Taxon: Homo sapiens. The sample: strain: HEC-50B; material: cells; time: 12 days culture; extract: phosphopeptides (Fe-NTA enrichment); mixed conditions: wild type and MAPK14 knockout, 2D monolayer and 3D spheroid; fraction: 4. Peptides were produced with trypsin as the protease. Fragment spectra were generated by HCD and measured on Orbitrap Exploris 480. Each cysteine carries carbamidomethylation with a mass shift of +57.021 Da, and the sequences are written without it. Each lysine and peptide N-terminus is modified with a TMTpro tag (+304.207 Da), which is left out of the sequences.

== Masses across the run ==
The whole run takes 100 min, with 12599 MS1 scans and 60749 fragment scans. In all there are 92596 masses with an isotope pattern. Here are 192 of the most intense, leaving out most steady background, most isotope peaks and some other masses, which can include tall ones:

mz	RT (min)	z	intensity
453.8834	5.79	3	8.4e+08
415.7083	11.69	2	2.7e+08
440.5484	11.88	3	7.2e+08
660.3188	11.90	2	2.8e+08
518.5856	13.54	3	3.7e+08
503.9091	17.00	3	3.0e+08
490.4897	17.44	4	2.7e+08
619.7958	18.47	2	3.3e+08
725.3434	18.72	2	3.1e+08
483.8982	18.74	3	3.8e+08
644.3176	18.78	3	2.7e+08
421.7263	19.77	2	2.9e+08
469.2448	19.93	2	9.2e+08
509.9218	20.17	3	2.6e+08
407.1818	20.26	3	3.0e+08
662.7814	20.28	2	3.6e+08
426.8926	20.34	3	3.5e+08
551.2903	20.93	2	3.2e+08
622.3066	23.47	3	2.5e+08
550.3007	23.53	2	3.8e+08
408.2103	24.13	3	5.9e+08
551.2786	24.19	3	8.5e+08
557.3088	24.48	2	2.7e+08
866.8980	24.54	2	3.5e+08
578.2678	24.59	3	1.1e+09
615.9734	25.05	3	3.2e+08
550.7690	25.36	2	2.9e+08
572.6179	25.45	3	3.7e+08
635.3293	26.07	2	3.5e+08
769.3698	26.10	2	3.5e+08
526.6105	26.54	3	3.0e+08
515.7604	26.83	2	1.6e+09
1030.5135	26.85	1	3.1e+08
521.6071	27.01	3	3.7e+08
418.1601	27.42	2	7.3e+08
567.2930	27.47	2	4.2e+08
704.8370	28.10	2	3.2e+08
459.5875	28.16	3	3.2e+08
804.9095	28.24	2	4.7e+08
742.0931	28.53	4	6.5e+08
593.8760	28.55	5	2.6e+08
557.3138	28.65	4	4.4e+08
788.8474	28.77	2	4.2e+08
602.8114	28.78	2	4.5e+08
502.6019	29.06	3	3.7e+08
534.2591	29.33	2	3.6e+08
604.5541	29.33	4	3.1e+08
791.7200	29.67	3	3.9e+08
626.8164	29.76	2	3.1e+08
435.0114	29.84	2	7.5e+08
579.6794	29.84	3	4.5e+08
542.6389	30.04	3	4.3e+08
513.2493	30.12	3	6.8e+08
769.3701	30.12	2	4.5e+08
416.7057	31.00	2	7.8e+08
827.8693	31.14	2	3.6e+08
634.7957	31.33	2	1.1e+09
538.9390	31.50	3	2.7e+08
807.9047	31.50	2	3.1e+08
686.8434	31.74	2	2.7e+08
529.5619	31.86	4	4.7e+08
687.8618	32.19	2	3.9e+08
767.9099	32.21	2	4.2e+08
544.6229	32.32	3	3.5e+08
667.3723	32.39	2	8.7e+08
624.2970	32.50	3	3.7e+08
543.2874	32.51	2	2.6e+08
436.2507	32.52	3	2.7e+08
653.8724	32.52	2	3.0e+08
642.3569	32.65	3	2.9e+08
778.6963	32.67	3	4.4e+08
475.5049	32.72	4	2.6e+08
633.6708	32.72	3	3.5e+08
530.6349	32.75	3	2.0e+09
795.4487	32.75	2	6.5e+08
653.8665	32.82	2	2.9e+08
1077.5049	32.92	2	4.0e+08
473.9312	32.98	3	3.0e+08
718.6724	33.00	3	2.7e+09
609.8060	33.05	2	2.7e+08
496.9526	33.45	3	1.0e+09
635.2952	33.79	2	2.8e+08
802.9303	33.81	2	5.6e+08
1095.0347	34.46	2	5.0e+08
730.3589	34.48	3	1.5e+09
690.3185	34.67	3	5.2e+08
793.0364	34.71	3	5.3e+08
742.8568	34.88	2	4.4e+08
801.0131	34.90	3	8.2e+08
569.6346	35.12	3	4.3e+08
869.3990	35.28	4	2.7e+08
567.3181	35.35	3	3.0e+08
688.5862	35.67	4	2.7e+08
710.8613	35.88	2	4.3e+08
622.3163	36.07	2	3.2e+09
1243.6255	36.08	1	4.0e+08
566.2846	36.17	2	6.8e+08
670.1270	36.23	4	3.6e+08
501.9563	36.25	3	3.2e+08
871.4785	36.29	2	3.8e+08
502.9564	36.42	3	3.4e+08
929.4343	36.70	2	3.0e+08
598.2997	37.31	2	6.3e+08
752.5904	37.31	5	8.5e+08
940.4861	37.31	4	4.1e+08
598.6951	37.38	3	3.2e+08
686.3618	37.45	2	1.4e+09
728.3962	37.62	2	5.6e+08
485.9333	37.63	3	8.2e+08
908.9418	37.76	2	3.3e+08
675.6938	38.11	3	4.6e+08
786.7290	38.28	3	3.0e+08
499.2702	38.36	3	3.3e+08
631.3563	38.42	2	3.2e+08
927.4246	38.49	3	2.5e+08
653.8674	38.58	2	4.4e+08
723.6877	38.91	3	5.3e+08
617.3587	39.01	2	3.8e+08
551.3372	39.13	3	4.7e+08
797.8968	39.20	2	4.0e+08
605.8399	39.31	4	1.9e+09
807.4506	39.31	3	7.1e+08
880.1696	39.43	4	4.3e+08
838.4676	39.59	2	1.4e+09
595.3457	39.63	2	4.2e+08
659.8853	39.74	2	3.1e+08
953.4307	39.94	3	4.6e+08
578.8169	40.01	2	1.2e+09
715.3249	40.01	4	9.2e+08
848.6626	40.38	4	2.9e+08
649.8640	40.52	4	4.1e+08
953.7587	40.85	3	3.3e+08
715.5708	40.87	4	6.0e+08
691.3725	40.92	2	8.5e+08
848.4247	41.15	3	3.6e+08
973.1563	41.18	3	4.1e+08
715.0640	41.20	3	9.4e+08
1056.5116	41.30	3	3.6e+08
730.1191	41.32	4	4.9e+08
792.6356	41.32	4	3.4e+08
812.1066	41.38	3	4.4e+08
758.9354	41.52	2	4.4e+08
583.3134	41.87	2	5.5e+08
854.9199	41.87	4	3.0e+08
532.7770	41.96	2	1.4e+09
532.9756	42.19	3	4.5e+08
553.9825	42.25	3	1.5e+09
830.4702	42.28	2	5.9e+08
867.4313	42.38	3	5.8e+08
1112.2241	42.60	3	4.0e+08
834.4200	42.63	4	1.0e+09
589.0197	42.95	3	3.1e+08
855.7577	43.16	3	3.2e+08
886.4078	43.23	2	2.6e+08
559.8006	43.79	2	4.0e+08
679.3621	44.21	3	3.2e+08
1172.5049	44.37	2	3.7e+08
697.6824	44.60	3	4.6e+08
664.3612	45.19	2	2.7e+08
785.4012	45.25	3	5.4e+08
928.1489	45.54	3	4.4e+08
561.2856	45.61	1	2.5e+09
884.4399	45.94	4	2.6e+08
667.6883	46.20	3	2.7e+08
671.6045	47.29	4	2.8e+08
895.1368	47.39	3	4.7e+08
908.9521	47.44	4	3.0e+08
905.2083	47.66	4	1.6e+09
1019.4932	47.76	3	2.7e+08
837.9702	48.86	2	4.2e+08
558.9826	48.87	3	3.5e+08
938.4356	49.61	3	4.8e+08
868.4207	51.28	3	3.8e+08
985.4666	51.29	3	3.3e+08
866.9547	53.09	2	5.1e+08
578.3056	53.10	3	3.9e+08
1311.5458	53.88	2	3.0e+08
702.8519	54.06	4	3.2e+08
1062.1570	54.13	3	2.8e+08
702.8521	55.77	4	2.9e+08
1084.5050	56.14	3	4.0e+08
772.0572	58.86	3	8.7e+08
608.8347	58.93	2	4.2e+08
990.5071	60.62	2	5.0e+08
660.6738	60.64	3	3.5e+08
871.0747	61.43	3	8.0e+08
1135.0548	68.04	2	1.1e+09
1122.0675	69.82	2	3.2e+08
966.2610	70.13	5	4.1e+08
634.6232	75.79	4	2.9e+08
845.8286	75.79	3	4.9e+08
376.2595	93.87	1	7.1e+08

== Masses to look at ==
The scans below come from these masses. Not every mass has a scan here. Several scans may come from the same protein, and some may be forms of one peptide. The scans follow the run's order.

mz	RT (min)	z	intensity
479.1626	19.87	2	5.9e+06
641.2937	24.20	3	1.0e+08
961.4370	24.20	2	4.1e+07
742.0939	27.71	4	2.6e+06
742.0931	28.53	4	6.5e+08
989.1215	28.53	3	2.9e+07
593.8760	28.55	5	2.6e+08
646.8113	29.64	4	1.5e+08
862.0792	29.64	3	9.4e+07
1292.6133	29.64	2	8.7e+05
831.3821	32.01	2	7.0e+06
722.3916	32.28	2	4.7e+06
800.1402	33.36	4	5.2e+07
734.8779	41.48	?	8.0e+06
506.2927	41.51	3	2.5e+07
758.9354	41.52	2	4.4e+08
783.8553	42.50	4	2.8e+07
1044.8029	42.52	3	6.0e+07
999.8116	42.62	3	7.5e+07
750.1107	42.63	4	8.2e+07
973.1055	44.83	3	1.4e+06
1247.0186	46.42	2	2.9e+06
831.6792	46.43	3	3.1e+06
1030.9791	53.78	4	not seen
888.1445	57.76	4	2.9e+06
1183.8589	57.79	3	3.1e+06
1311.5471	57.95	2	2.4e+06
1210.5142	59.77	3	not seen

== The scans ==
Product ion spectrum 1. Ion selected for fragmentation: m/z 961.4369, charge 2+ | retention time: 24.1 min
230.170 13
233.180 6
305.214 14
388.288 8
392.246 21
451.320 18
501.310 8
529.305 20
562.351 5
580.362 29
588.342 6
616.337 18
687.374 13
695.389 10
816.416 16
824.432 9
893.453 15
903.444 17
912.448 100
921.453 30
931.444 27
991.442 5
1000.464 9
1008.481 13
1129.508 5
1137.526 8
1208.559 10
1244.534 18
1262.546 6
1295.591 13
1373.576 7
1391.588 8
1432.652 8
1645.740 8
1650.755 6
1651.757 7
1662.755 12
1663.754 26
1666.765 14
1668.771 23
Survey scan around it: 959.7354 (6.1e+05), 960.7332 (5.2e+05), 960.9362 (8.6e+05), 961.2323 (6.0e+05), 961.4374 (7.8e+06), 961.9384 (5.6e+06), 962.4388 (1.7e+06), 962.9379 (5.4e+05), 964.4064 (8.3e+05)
Ions assigned: 451.32 y1; 580.36 y2; 695.39 y3; 824.43 y4; 392.25 b1; 529.31 b2; 616.34 b3; 687.37 b4; 816.42 b5; 931.44 b6; 562.35 y2-H2O; 893.45 y5-H3PO4; 1008.48 y6-H3PO4; 1137.53 y7-H3PO4; 1208.56 y8-H3PO4; 1295.59 y9-H3PO4; 1432.65 y10-H3PO4; 1000.46 b7-H3PO4; 1129.51 b8-H3PO4; 1244.53 b9-H3PO4; 1373.58 b10-H3PO4; 501.31 a2; 588.34 a3; 903.44 a6; 912.45 p-H3PO4^2+; 305.21 intact tag
What it could be:
* SHSAEDS[Phospho]EDEK | firm, 99%

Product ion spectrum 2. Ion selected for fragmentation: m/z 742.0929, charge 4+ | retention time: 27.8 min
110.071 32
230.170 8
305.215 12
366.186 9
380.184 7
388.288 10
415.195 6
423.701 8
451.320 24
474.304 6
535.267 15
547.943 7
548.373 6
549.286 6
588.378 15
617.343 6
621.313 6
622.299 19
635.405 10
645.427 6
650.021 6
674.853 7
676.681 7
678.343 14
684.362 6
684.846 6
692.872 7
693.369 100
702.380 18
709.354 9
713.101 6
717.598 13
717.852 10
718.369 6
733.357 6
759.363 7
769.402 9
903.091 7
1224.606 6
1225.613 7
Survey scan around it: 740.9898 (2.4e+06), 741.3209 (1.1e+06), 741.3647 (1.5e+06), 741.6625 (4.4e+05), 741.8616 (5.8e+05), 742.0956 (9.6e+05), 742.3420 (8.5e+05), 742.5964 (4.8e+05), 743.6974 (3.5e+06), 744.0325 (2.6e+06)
Ions assigned: 451.32 y1; 588.38 y2; 535.27 b2; 622.30 b3; 759.36 b4; 380.18 b4^2+; 423.70 b5^2+; 717.60 p-H3PO4^4+; 110.07 imm(H); 305.22 intact tag; 717.85 p-H3PO4^4+ iso1
What it could be:
* DDSHSAEDS[Phospho]EDEKEDHK | fair, 80%
* DDSHS[Phospho]AEDSEDEKEDHK | speculative, 10%
Positional isomers that this scan does not fully resolve.

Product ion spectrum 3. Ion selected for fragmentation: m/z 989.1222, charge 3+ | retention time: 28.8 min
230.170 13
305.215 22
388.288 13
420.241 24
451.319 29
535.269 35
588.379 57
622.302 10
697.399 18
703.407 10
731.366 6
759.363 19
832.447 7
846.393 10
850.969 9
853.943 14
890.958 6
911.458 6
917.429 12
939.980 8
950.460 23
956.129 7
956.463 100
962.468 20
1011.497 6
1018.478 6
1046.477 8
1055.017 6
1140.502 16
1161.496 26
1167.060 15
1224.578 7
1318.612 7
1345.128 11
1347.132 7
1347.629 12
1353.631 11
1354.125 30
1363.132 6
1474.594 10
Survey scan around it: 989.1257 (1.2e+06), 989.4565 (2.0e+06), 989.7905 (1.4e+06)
Ions assigned: 451.32 y1; 588.38 y2; 703.41 y3; 832.45 y4; 697.40 y6^2+; 420.24 b1; 535.27 b2; 622.30 b3; 759.36 b4; 846.39 b5; 917.43 b6; 1046.48 b7; 1161.50 b8; 853.94 y9-H3PO4^2+; 911.46 y10-H3PO4^2+; 1011.50 y12-H3PO4^2+; 1055.02 y13-H3PO4^2+; 1167.06 y15-H3PO4^2+; 1224.58 y16-H3PO4^2+; 1474.59 b11-H3PO4; 1018.48 b13-H3PO4^2+; 1140.50 b15-H3PO4^2+; 731.37 a4; 956.46 p-H3PO4^3+; 305.22 intact tag
What it could be:
* DDSHSAEDS[Phospho]EDEKEDHK | firm, 99%

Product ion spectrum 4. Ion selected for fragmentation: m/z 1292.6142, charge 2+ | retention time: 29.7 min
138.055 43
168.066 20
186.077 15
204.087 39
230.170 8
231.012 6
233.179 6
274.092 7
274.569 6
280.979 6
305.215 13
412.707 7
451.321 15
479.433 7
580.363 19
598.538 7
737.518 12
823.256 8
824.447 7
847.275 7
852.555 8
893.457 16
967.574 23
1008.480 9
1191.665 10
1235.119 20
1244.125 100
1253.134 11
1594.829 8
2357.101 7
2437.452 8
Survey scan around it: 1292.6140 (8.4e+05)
Against scan 1, this peptide measures about 662.35 Da heavier. Shared peaks include scan 1's y1 and y2. Moved by the same mass: that scan's b2 to 1191.67 (b5 here).
Ions assigned: 451.32 y1; 580.36 y2; 737.52 b1; 967.57 b3; 1191.67 b5; 893.46 y5-H3PO4; 1008.48 y6-H3PO4; 305.22 intact tag
What it could be:
* KDDSHSAEDS[Phospho]EDEK | firm, 98%

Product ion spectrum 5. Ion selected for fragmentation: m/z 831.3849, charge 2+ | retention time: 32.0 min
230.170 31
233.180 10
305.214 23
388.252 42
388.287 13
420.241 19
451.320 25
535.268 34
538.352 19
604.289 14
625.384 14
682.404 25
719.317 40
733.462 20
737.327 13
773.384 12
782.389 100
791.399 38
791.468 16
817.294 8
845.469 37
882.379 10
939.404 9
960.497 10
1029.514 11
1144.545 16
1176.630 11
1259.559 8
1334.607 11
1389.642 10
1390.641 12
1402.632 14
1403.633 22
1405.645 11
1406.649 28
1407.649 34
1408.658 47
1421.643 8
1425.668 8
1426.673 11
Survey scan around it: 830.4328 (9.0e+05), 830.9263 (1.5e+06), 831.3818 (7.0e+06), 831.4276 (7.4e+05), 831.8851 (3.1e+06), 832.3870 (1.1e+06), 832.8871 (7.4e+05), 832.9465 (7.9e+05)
Ions assigned: 451.32 y1; 538.35 y2; 625.38 y3; 682.40 y4; 845.47 y5; 960.50 y6; 420.24 b1; 535.27 b2; 817.29 b4; 1029.51 y7-H3PO4; 1144.55 y8-H3PO4; 604.29 b3-H3PO4; 719.32 b4-H3PO4; 882.38 b5-H3PO4; 939.40 b6-H3PO4; 782.39 p-H3PO4^2+; 305.21 intact tag
What it could be:
* DDS[Phospho]DYGSSK | firm, 99%

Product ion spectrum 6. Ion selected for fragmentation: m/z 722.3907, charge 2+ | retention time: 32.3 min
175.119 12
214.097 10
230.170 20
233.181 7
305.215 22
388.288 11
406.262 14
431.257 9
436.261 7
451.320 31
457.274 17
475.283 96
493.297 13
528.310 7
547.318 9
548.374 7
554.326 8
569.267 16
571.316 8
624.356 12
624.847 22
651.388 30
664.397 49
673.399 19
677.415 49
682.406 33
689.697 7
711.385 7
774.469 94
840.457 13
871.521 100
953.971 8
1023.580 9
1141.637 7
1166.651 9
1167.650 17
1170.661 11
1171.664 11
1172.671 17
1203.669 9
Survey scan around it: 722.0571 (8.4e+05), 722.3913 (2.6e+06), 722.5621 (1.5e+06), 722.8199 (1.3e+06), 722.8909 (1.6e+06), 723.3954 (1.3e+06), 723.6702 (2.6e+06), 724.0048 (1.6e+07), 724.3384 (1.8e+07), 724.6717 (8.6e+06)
Ions assigned: 451.32 y1; 677.42 y3; 774.47 y4; 871.52 y5; 436.26 y5^2+; 406.26 b1; 475.28 b2-H3PO4; 673.40 p-H3PO4^2+; 305.22 intact tag
What it could be:
* TS[Phospho]PPPEK | firm, 99%

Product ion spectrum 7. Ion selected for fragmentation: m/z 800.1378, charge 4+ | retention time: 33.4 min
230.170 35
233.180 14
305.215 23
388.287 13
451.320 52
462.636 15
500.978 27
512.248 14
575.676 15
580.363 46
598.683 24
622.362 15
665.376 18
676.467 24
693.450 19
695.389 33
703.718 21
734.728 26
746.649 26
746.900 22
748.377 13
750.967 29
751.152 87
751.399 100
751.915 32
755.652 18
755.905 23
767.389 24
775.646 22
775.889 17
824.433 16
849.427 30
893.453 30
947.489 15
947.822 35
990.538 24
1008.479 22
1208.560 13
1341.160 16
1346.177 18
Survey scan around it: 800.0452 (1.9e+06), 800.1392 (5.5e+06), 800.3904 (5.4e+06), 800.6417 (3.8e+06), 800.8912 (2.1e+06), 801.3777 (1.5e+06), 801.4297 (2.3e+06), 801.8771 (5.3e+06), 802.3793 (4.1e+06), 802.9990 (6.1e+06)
Compared with scan 1, the neutral mass is about 1275.66 Da heavier. Shared peaks include scan 1's y1, y2, y3 and y4.
Ions assigned: 451.32 y1; 580.36 y2; 695.39 y3; 824.43 y4; 693.45 b4^2+; 462.64 b4^3+; 750.97 b5^2+; 500.98 b5^3+; 893.45 y5-H3PO4; 1008.48 y6-H3PO4; 1208.56 y8-H3PO4; 775.65 p-H3PO4^4+; 305.22 intact tag
What it could be:
* TKKDDS[Phospho]HSAEDS[Phospho]EDEK | tentative, 50%
* TKKDDSHS[Phospho]AEDS[Phospho]EDEK | tentative, 50%
Positional isomers that this scan does not fully resolve.

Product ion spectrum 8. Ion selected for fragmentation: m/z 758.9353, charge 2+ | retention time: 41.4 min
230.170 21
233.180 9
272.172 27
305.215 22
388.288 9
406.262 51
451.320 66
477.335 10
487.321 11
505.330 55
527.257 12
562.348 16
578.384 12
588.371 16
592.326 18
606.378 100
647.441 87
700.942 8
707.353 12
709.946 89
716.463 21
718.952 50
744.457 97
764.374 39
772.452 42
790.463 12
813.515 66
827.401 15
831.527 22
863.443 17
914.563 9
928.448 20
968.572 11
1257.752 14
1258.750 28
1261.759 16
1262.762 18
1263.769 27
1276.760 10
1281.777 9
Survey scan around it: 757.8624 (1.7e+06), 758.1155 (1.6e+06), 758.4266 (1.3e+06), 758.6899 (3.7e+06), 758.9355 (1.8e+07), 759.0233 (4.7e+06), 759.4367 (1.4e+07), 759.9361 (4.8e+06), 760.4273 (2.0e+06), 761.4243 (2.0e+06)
Ions assigned: 451.32 y1; 647.44 y3; 406.26 b1; 505.33 b2; 606.38 b3; 716.46 y4-H3PO4; 813.52 y5-H3PO4; 914.56 y6-H3PO4; 487.32 b2-H2O; 588.37 b3-H2O; 772.45 b5-H3PO4; 968.57 b7-H3PO4; 477.34 a2; 578.38 a3; 709.95 p-H3PO4^2+; 305.22 intact tag
What it could be:
* TVTPS[Phospho]PVK | firm, 99%

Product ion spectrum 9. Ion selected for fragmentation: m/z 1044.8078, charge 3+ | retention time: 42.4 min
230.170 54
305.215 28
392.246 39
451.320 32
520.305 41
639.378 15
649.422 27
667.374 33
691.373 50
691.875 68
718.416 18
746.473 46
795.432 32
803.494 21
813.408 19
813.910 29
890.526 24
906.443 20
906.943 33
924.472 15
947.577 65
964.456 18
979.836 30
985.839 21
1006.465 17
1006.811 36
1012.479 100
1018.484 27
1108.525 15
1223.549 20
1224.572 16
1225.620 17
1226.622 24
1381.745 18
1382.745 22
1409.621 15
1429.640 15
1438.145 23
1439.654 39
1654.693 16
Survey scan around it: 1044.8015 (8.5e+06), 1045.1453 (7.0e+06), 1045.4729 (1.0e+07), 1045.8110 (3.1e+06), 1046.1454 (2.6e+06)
Ions assigned: 451.32 y1; 649.42 y3; 746.47 y4; 803.49 y5; 890.53 y6; 1381.75 y10; 691.37 y10^2+; 813.41 y12^2+; 906.44 y14^2+; 392.25 b1; 520.31 b2; 667.37 b3; 795.43 b4; 924.47 b5; 1108.53 b7-H3PO4; 1223.55 b8-H3PO4; 1409.62 b10-H3PO4; 639.38 a3; 305.22 intact tag; 691.88 y10^2+ iso1; 813.91 y12^2+ iso1; 906.94 y14^2+ iso1; 1382.75 y10 iso1
What it could be:
* SQFQES[Phospho]DDADEDYGRDSGPPTK | firm, 99%

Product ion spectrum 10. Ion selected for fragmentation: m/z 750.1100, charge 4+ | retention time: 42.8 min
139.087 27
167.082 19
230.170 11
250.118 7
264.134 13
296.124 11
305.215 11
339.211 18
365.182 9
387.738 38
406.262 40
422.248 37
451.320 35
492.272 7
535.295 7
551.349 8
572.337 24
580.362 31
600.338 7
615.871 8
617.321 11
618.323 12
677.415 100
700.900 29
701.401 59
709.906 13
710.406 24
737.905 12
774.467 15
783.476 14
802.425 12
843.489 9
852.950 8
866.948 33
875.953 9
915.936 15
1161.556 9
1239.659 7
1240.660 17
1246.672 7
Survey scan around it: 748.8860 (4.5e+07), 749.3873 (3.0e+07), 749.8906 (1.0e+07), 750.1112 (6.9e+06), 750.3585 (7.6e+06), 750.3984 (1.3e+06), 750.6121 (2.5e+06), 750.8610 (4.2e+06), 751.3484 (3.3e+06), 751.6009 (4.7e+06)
Ions assigned: 451.32 y1; 580.36 y2; 677.42 y3; 339.21 y3^2+; 774.47 y4; 387.74 y4^2+; 406.26 b1; 600.34 b5^2+; 915.94 b10^2+; 843.49 y5-H3PO4; 422.25 y5-H3PO4^2+; 535.30 y7-H3PO4^2+; 572.34 b3-H3PO4; 551.35 b5-H3PO4^2+; 615.87 b6-H3PO4^2+; 737.91 b8-H3PO4^2+; 802.43 b9-H3PO4^2+; 866.95 b10-H3PO4^2+; 305.22 intact tag
What it could be:
* TPS[Phospho]PKEEDEEPES[Phospho]PPEK | firm, 99%

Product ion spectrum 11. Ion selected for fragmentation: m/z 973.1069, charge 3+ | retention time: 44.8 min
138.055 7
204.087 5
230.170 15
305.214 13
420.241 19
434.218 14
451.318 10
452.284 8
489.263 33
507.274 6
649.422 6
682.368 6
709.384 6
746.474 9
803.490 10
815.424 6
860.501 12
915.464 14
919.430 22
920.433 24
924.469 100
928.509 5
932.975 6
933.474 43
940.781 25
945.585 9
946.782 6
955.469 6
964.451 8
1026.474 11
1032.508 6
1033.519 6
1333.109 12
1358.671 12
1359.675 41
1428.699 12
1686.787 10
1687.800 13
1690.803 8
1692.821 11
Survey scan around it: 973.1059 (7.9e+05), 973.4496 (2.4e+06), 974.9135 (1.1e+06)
Compared with scan 9, this peptide measures about 215.10 Da lighter. The peaks in common include scan 9's y1, y3, y4 and y5. Moved by the same mass: scan 9's b5 to 709.38 (b3 here).
Ions assigned: 451.32 y1; 649.42 y3; 746.47 y4; 803.49 y5; 452.28 b1; 709.38 b3; 1026.47 b6; 682.37 y10-H3PO4^2+; 305.21 intact tag
What it could be:
* FQESDDADEDYGRDS[Phospho]GPPTK | fair, 80%
* FQESDDADEDY[Phospho]GRDSGPPTK | speculative, 5%
Positional isomers that this scan does not fully resolve.

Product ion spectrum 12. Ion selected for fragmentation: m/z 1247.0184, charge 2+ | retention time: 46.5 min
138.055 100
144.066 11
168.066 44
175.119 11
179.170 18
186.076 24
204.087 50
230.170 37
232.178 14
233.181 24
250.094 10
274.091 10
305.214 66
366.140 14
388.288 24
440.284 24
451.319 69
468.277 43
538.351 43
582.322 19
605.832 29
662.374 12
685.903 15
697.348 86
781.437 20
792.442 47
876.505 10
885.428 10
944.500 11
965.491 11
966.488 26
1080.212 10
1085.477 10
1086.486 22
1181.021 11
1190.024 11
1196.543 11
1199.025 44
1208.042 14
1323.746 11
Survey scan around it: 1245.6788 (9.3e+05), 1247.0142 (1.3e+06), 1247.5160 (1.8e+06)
Ions assigned: 451.32 y1; 538.35 y2; 781.44 y4; 468.28 b1; 582.32 b2; 697.35 b3; 1085.48 b6; 965.49 y6-H3PO4; 440.28 a1; 305.21 intact tag
What it could be:
* YNDWSDDDDDS[Phospho]NESK | good, 90%
* YNDWS[Phospho]DDDDDSNESK | speculative, 5%
Positional isomers that this scan does not fully resolve.

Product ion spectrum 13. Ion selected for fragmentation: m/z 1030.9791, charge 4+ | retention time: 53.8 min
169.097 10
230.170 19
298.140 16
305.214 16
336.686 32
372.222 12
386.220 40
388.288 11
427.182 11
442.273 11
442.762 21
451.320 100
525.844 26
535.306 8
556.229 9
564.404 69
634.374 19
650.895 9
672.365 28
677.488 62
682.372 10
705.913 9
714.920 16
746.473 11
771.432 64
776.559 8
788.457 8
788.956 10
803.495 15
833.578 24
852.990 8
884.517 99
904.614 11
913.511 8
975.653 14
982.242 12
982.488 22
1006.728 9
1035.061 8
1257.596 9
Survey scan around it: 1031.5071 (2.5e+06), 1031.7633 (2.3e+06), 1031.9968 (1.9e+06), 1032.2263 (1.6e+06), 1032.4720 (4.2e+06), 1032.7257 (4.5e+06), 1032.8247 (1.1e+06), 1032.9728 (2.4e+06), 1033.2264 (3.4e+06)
Compared with scan 9, this peptide measures about 988.49 Da heavier. Shared peaks include that scan's y1, y4 and y5.
Ions assigned: 451.32 y1; 746.47 y4; 803.50 y5; 525.84 b4^2+; 650.90 b6^2+; 714.92 b7^2+; 788.46 b8^2+; 682.37 y10-H3PO4^2+; 705.91 b7-H2O^2+; 305.21 intact tag; 788.96 b8^2+ iso1
What it could be:
* KVVDYSQFQES[Phospho]DDADEDYGRDS[Phospho]GPPTK | fair, 80%

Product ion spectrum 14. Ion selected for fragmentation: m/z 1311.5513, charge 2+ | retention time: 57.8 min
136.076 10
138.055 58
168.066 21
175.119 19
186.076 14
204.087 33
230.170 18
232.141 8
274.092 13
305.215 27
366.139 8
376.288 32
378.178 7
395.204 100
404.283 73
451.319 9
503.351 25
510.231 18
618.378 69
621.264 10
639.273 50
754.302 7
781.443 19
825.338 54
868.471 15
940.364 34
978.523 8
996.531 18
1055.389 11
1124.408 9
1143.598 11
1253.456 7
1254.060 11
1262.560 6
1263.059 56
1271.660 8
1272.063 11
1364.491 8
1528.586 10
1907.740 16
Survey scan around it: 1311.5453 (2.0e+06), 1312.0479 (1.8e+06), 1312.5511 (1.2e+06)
Ions assigned: 175.12 y1; 232.14 y2; 395.20 y3; 510.23 y4; 639.27 y5; 754.30 y6; 825.34 y7; 940.36 y8; 1055.39 y9; 404.28 b1; 503.35 b2; 618.38 b3; 781.44 b4; 868.47 b5; 996.53 b6; 1143.60 b7; 1271.66 b8; 378.18 y3-NH3; 621.26 y5-H2O; 1124.41 y10-H3PO4; 1253.46 y11-H3PO4; 1528.59 y13-H3PO4; 978.52 b6-H2O; 376.29 a1; 1262.56 p-H3PO4^2+; 136.08 imm(Y); 305.22 intact tag
What it could be:
* VVDYSQFQES[Phospho]DDADEDYGR | firm, 99%

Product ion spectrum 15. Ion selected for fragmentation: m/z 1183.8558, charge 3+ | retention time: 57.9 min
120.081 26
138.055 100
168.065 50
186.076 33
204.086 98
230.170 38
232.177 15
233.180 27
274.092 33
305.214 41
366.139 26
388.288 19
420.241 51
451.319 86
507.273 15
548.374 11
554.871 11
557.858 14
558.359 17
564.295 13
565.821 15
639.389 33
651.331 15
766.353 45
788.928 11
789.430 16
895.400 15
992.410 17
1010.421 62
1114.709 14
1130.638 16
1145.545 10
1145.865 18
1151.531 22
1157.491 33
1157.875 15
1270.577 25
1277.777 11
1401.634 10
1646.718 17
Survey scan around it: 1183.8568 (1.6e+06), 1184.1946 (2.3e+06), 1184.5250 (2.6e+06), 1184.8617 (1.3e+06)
Ions assigned: 451.32 y1; 1114.71 y5; 557.86 y5^2+; 1277.78 y6; 639.39 y6^2+; 420.24 b1; 507.27 b2; 564.30 b3; 651.33 b4; 766.35 b5; 895.40 b6; 1010.42 b7; 1157.49 b8; 1270.58 b9; 788.93 y9-H3PO4^2+; 992.41 b7-H2O; 120.08 imm(F); 305.21 intact tag; 558.36 y5^2+ iso1; 789.43 y9-H3PO4^2+ iso1
What it could be:
* DSGSDEDFLMEDDDDS[Phospho]DYGSSKK | firm, 99%

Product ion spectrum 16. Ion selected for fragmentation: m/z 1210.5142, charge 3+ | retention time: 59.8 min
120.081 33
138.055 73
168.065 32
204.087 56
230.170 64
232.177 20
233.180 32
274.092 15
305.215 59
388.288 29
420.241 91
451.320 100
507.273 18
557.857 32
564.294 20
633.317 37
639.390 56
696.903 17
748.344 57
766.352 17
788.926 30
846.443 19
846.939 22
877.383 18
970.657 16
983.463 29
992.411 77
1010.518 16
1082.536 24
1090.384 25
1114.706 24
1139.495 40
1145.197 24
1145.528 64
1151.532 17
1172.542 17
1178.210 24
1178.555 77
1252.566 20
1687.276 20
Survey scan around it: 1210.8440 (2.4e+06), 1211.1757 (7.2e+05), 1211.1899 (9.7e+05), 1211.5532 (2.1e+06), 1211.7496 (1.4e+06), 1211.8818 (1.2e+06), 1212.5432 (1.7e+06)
Relative to scan 15, the neutral mass is about 79.98 Da heavier. The peaks in common include scan 15's b1, b2, b3, y1, y5, y5^2+ and y6^2+. Shifted by that mass: that scan's b7 to 1090.38.
Ions assigned: 451.32 y1; 970.66 y3; 1114.71 y5; 557.86 y5^2+; 639.39 y6^2+; 696.90 y7^2+; 420.24 b1; 507.27 b2; 564.29 b3; 1090.38 b7; 788.93 y9-H3PO4^2+; 846.44 y10-H3PO4^2+; 633.32 b4-H3PO4; 748.34 b5-H3PO4; 877.38 b6-H3PO4; 992.41 b7-H3PO4; 1252.57 b9-H3PO4; 120.08 imm(F); 305.22 intact tag; 846.94 y10-H3PO4^2+ iso1
What it could be:
* DSGS[Phospho]DEDFLMEDDDDS[Phospho]DYGSSKK | firm, 99%

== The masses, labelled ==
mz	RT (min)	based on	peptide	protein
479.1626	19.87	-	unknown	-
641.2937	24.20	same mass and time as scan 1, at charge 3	SHSAEDS[Phospho]EDEK	NUCKS1
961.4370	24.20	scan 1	SHSAEDS[Phospho]EDEK	NUCKS1
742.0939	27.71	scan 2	DDSHSAEDS[Phospho]EDEKEDHK (site uncertain)	NUCKS1
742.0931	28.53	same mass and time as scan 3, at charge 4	DDSHSAEDS[Phospho]EDEKEDHK	NUCKS1
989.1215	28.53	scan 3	DDSHSAEDS[Phospho]EDEKEDHK	NUCKS1
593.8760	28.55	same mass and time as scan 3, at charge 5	DDSHSAEDS[Phospho]EDEKEDHK	NUCKS1
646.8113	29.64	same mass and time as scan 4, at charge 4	KDDSHSAEDS[Phospho]EDEK	NUCKS1
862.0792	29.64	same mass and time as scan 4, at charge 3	KDDSHSAEDS[Phospho]EDEK	NUCKS1
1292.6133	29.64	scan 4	KDDSHSAEDS[Phospho]EDEK	NUCKS1
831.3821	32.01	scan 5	DDS[Phospho]DYGSSK	NUCKS1
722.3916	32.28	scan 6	TS[Phospho]PPPEK	NUCKS1
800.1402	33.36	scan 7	TKKDDS[Phospho]HSAEDS[Phospho]EDEK (site uncertain)	NUCKS1
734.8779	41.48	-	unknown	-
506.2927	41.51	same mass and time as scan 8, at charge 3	TVTPS[Phospho]PVK	NUCKS1
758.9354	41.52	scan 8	TVTPS[Phospho]PVK	NUCKS1
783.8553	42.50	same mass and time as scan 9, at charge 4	SQFQES[Phospho]DDADEDYGRDSGPPTK	NUCKS1
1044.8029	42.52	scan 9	SQFQES[Phospho]DDADEDYGRDSGPPTK	NUCKS1
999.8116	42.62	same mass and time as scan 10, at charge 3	TPS[Phospho]PKEEDEEPES[Phospho]PPEK	NUCKS1
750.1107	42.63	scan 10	TPS[Phospho]PKEEDEEPES[Phospho]PPEK	NUCKS1
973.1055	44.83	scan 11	FQESDDADEDYGRDS[Phospho]GPPTK (site uncertain)	NUCKS1
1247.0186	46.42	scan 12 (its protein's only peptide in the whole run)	YNDWSDDDDDS[Phospho]NESK (site uncertain)	ARMCX3 (rests on one peptide)
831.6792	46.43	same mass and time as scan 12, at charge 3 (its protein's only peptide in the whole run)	YNDWSDDDDDS[Phospho]NESK (site uncertain)	ARMCX3 (rests on one peptide)
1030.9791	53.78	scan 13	KVVDYSQFQES[Phospho]DDADEDYGRDS[Phospho]GPPTK (uncertain)	NUCKS1, if the peptide is right
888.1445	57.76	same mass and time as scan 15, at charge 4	DSGSDEDFLMEDDDDS[Phospho]DYGSSKK	NUCKS1
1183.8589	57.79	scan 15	DSGSDEDFLMEDDDDS[Phospho]DYGSSKK	NUCKS1
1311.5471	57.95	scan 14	VVDYSQFQES[Phospho]DDADEDYGR	NUCKS1
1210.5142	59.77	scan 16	DSGS[Phospho]DEDFLMEDDDDS[Phospho]DYGSSKK	NUCKS1

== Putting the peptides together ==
- Scans 1, 2, 3, 4, 5, 6, 7, 8, 9, 10, 11, 14, 15 and 16: 12 peptides of Nuclear ubiquitous casein and cyclin-dependent kinase substrate 1 (NUCKS1, Q9H1E3). These scans cover residues 10-35, 68-87, 129-151, 177-184, 202-218 and 222-228 of its 243 residues. Scan 13 may belong here too.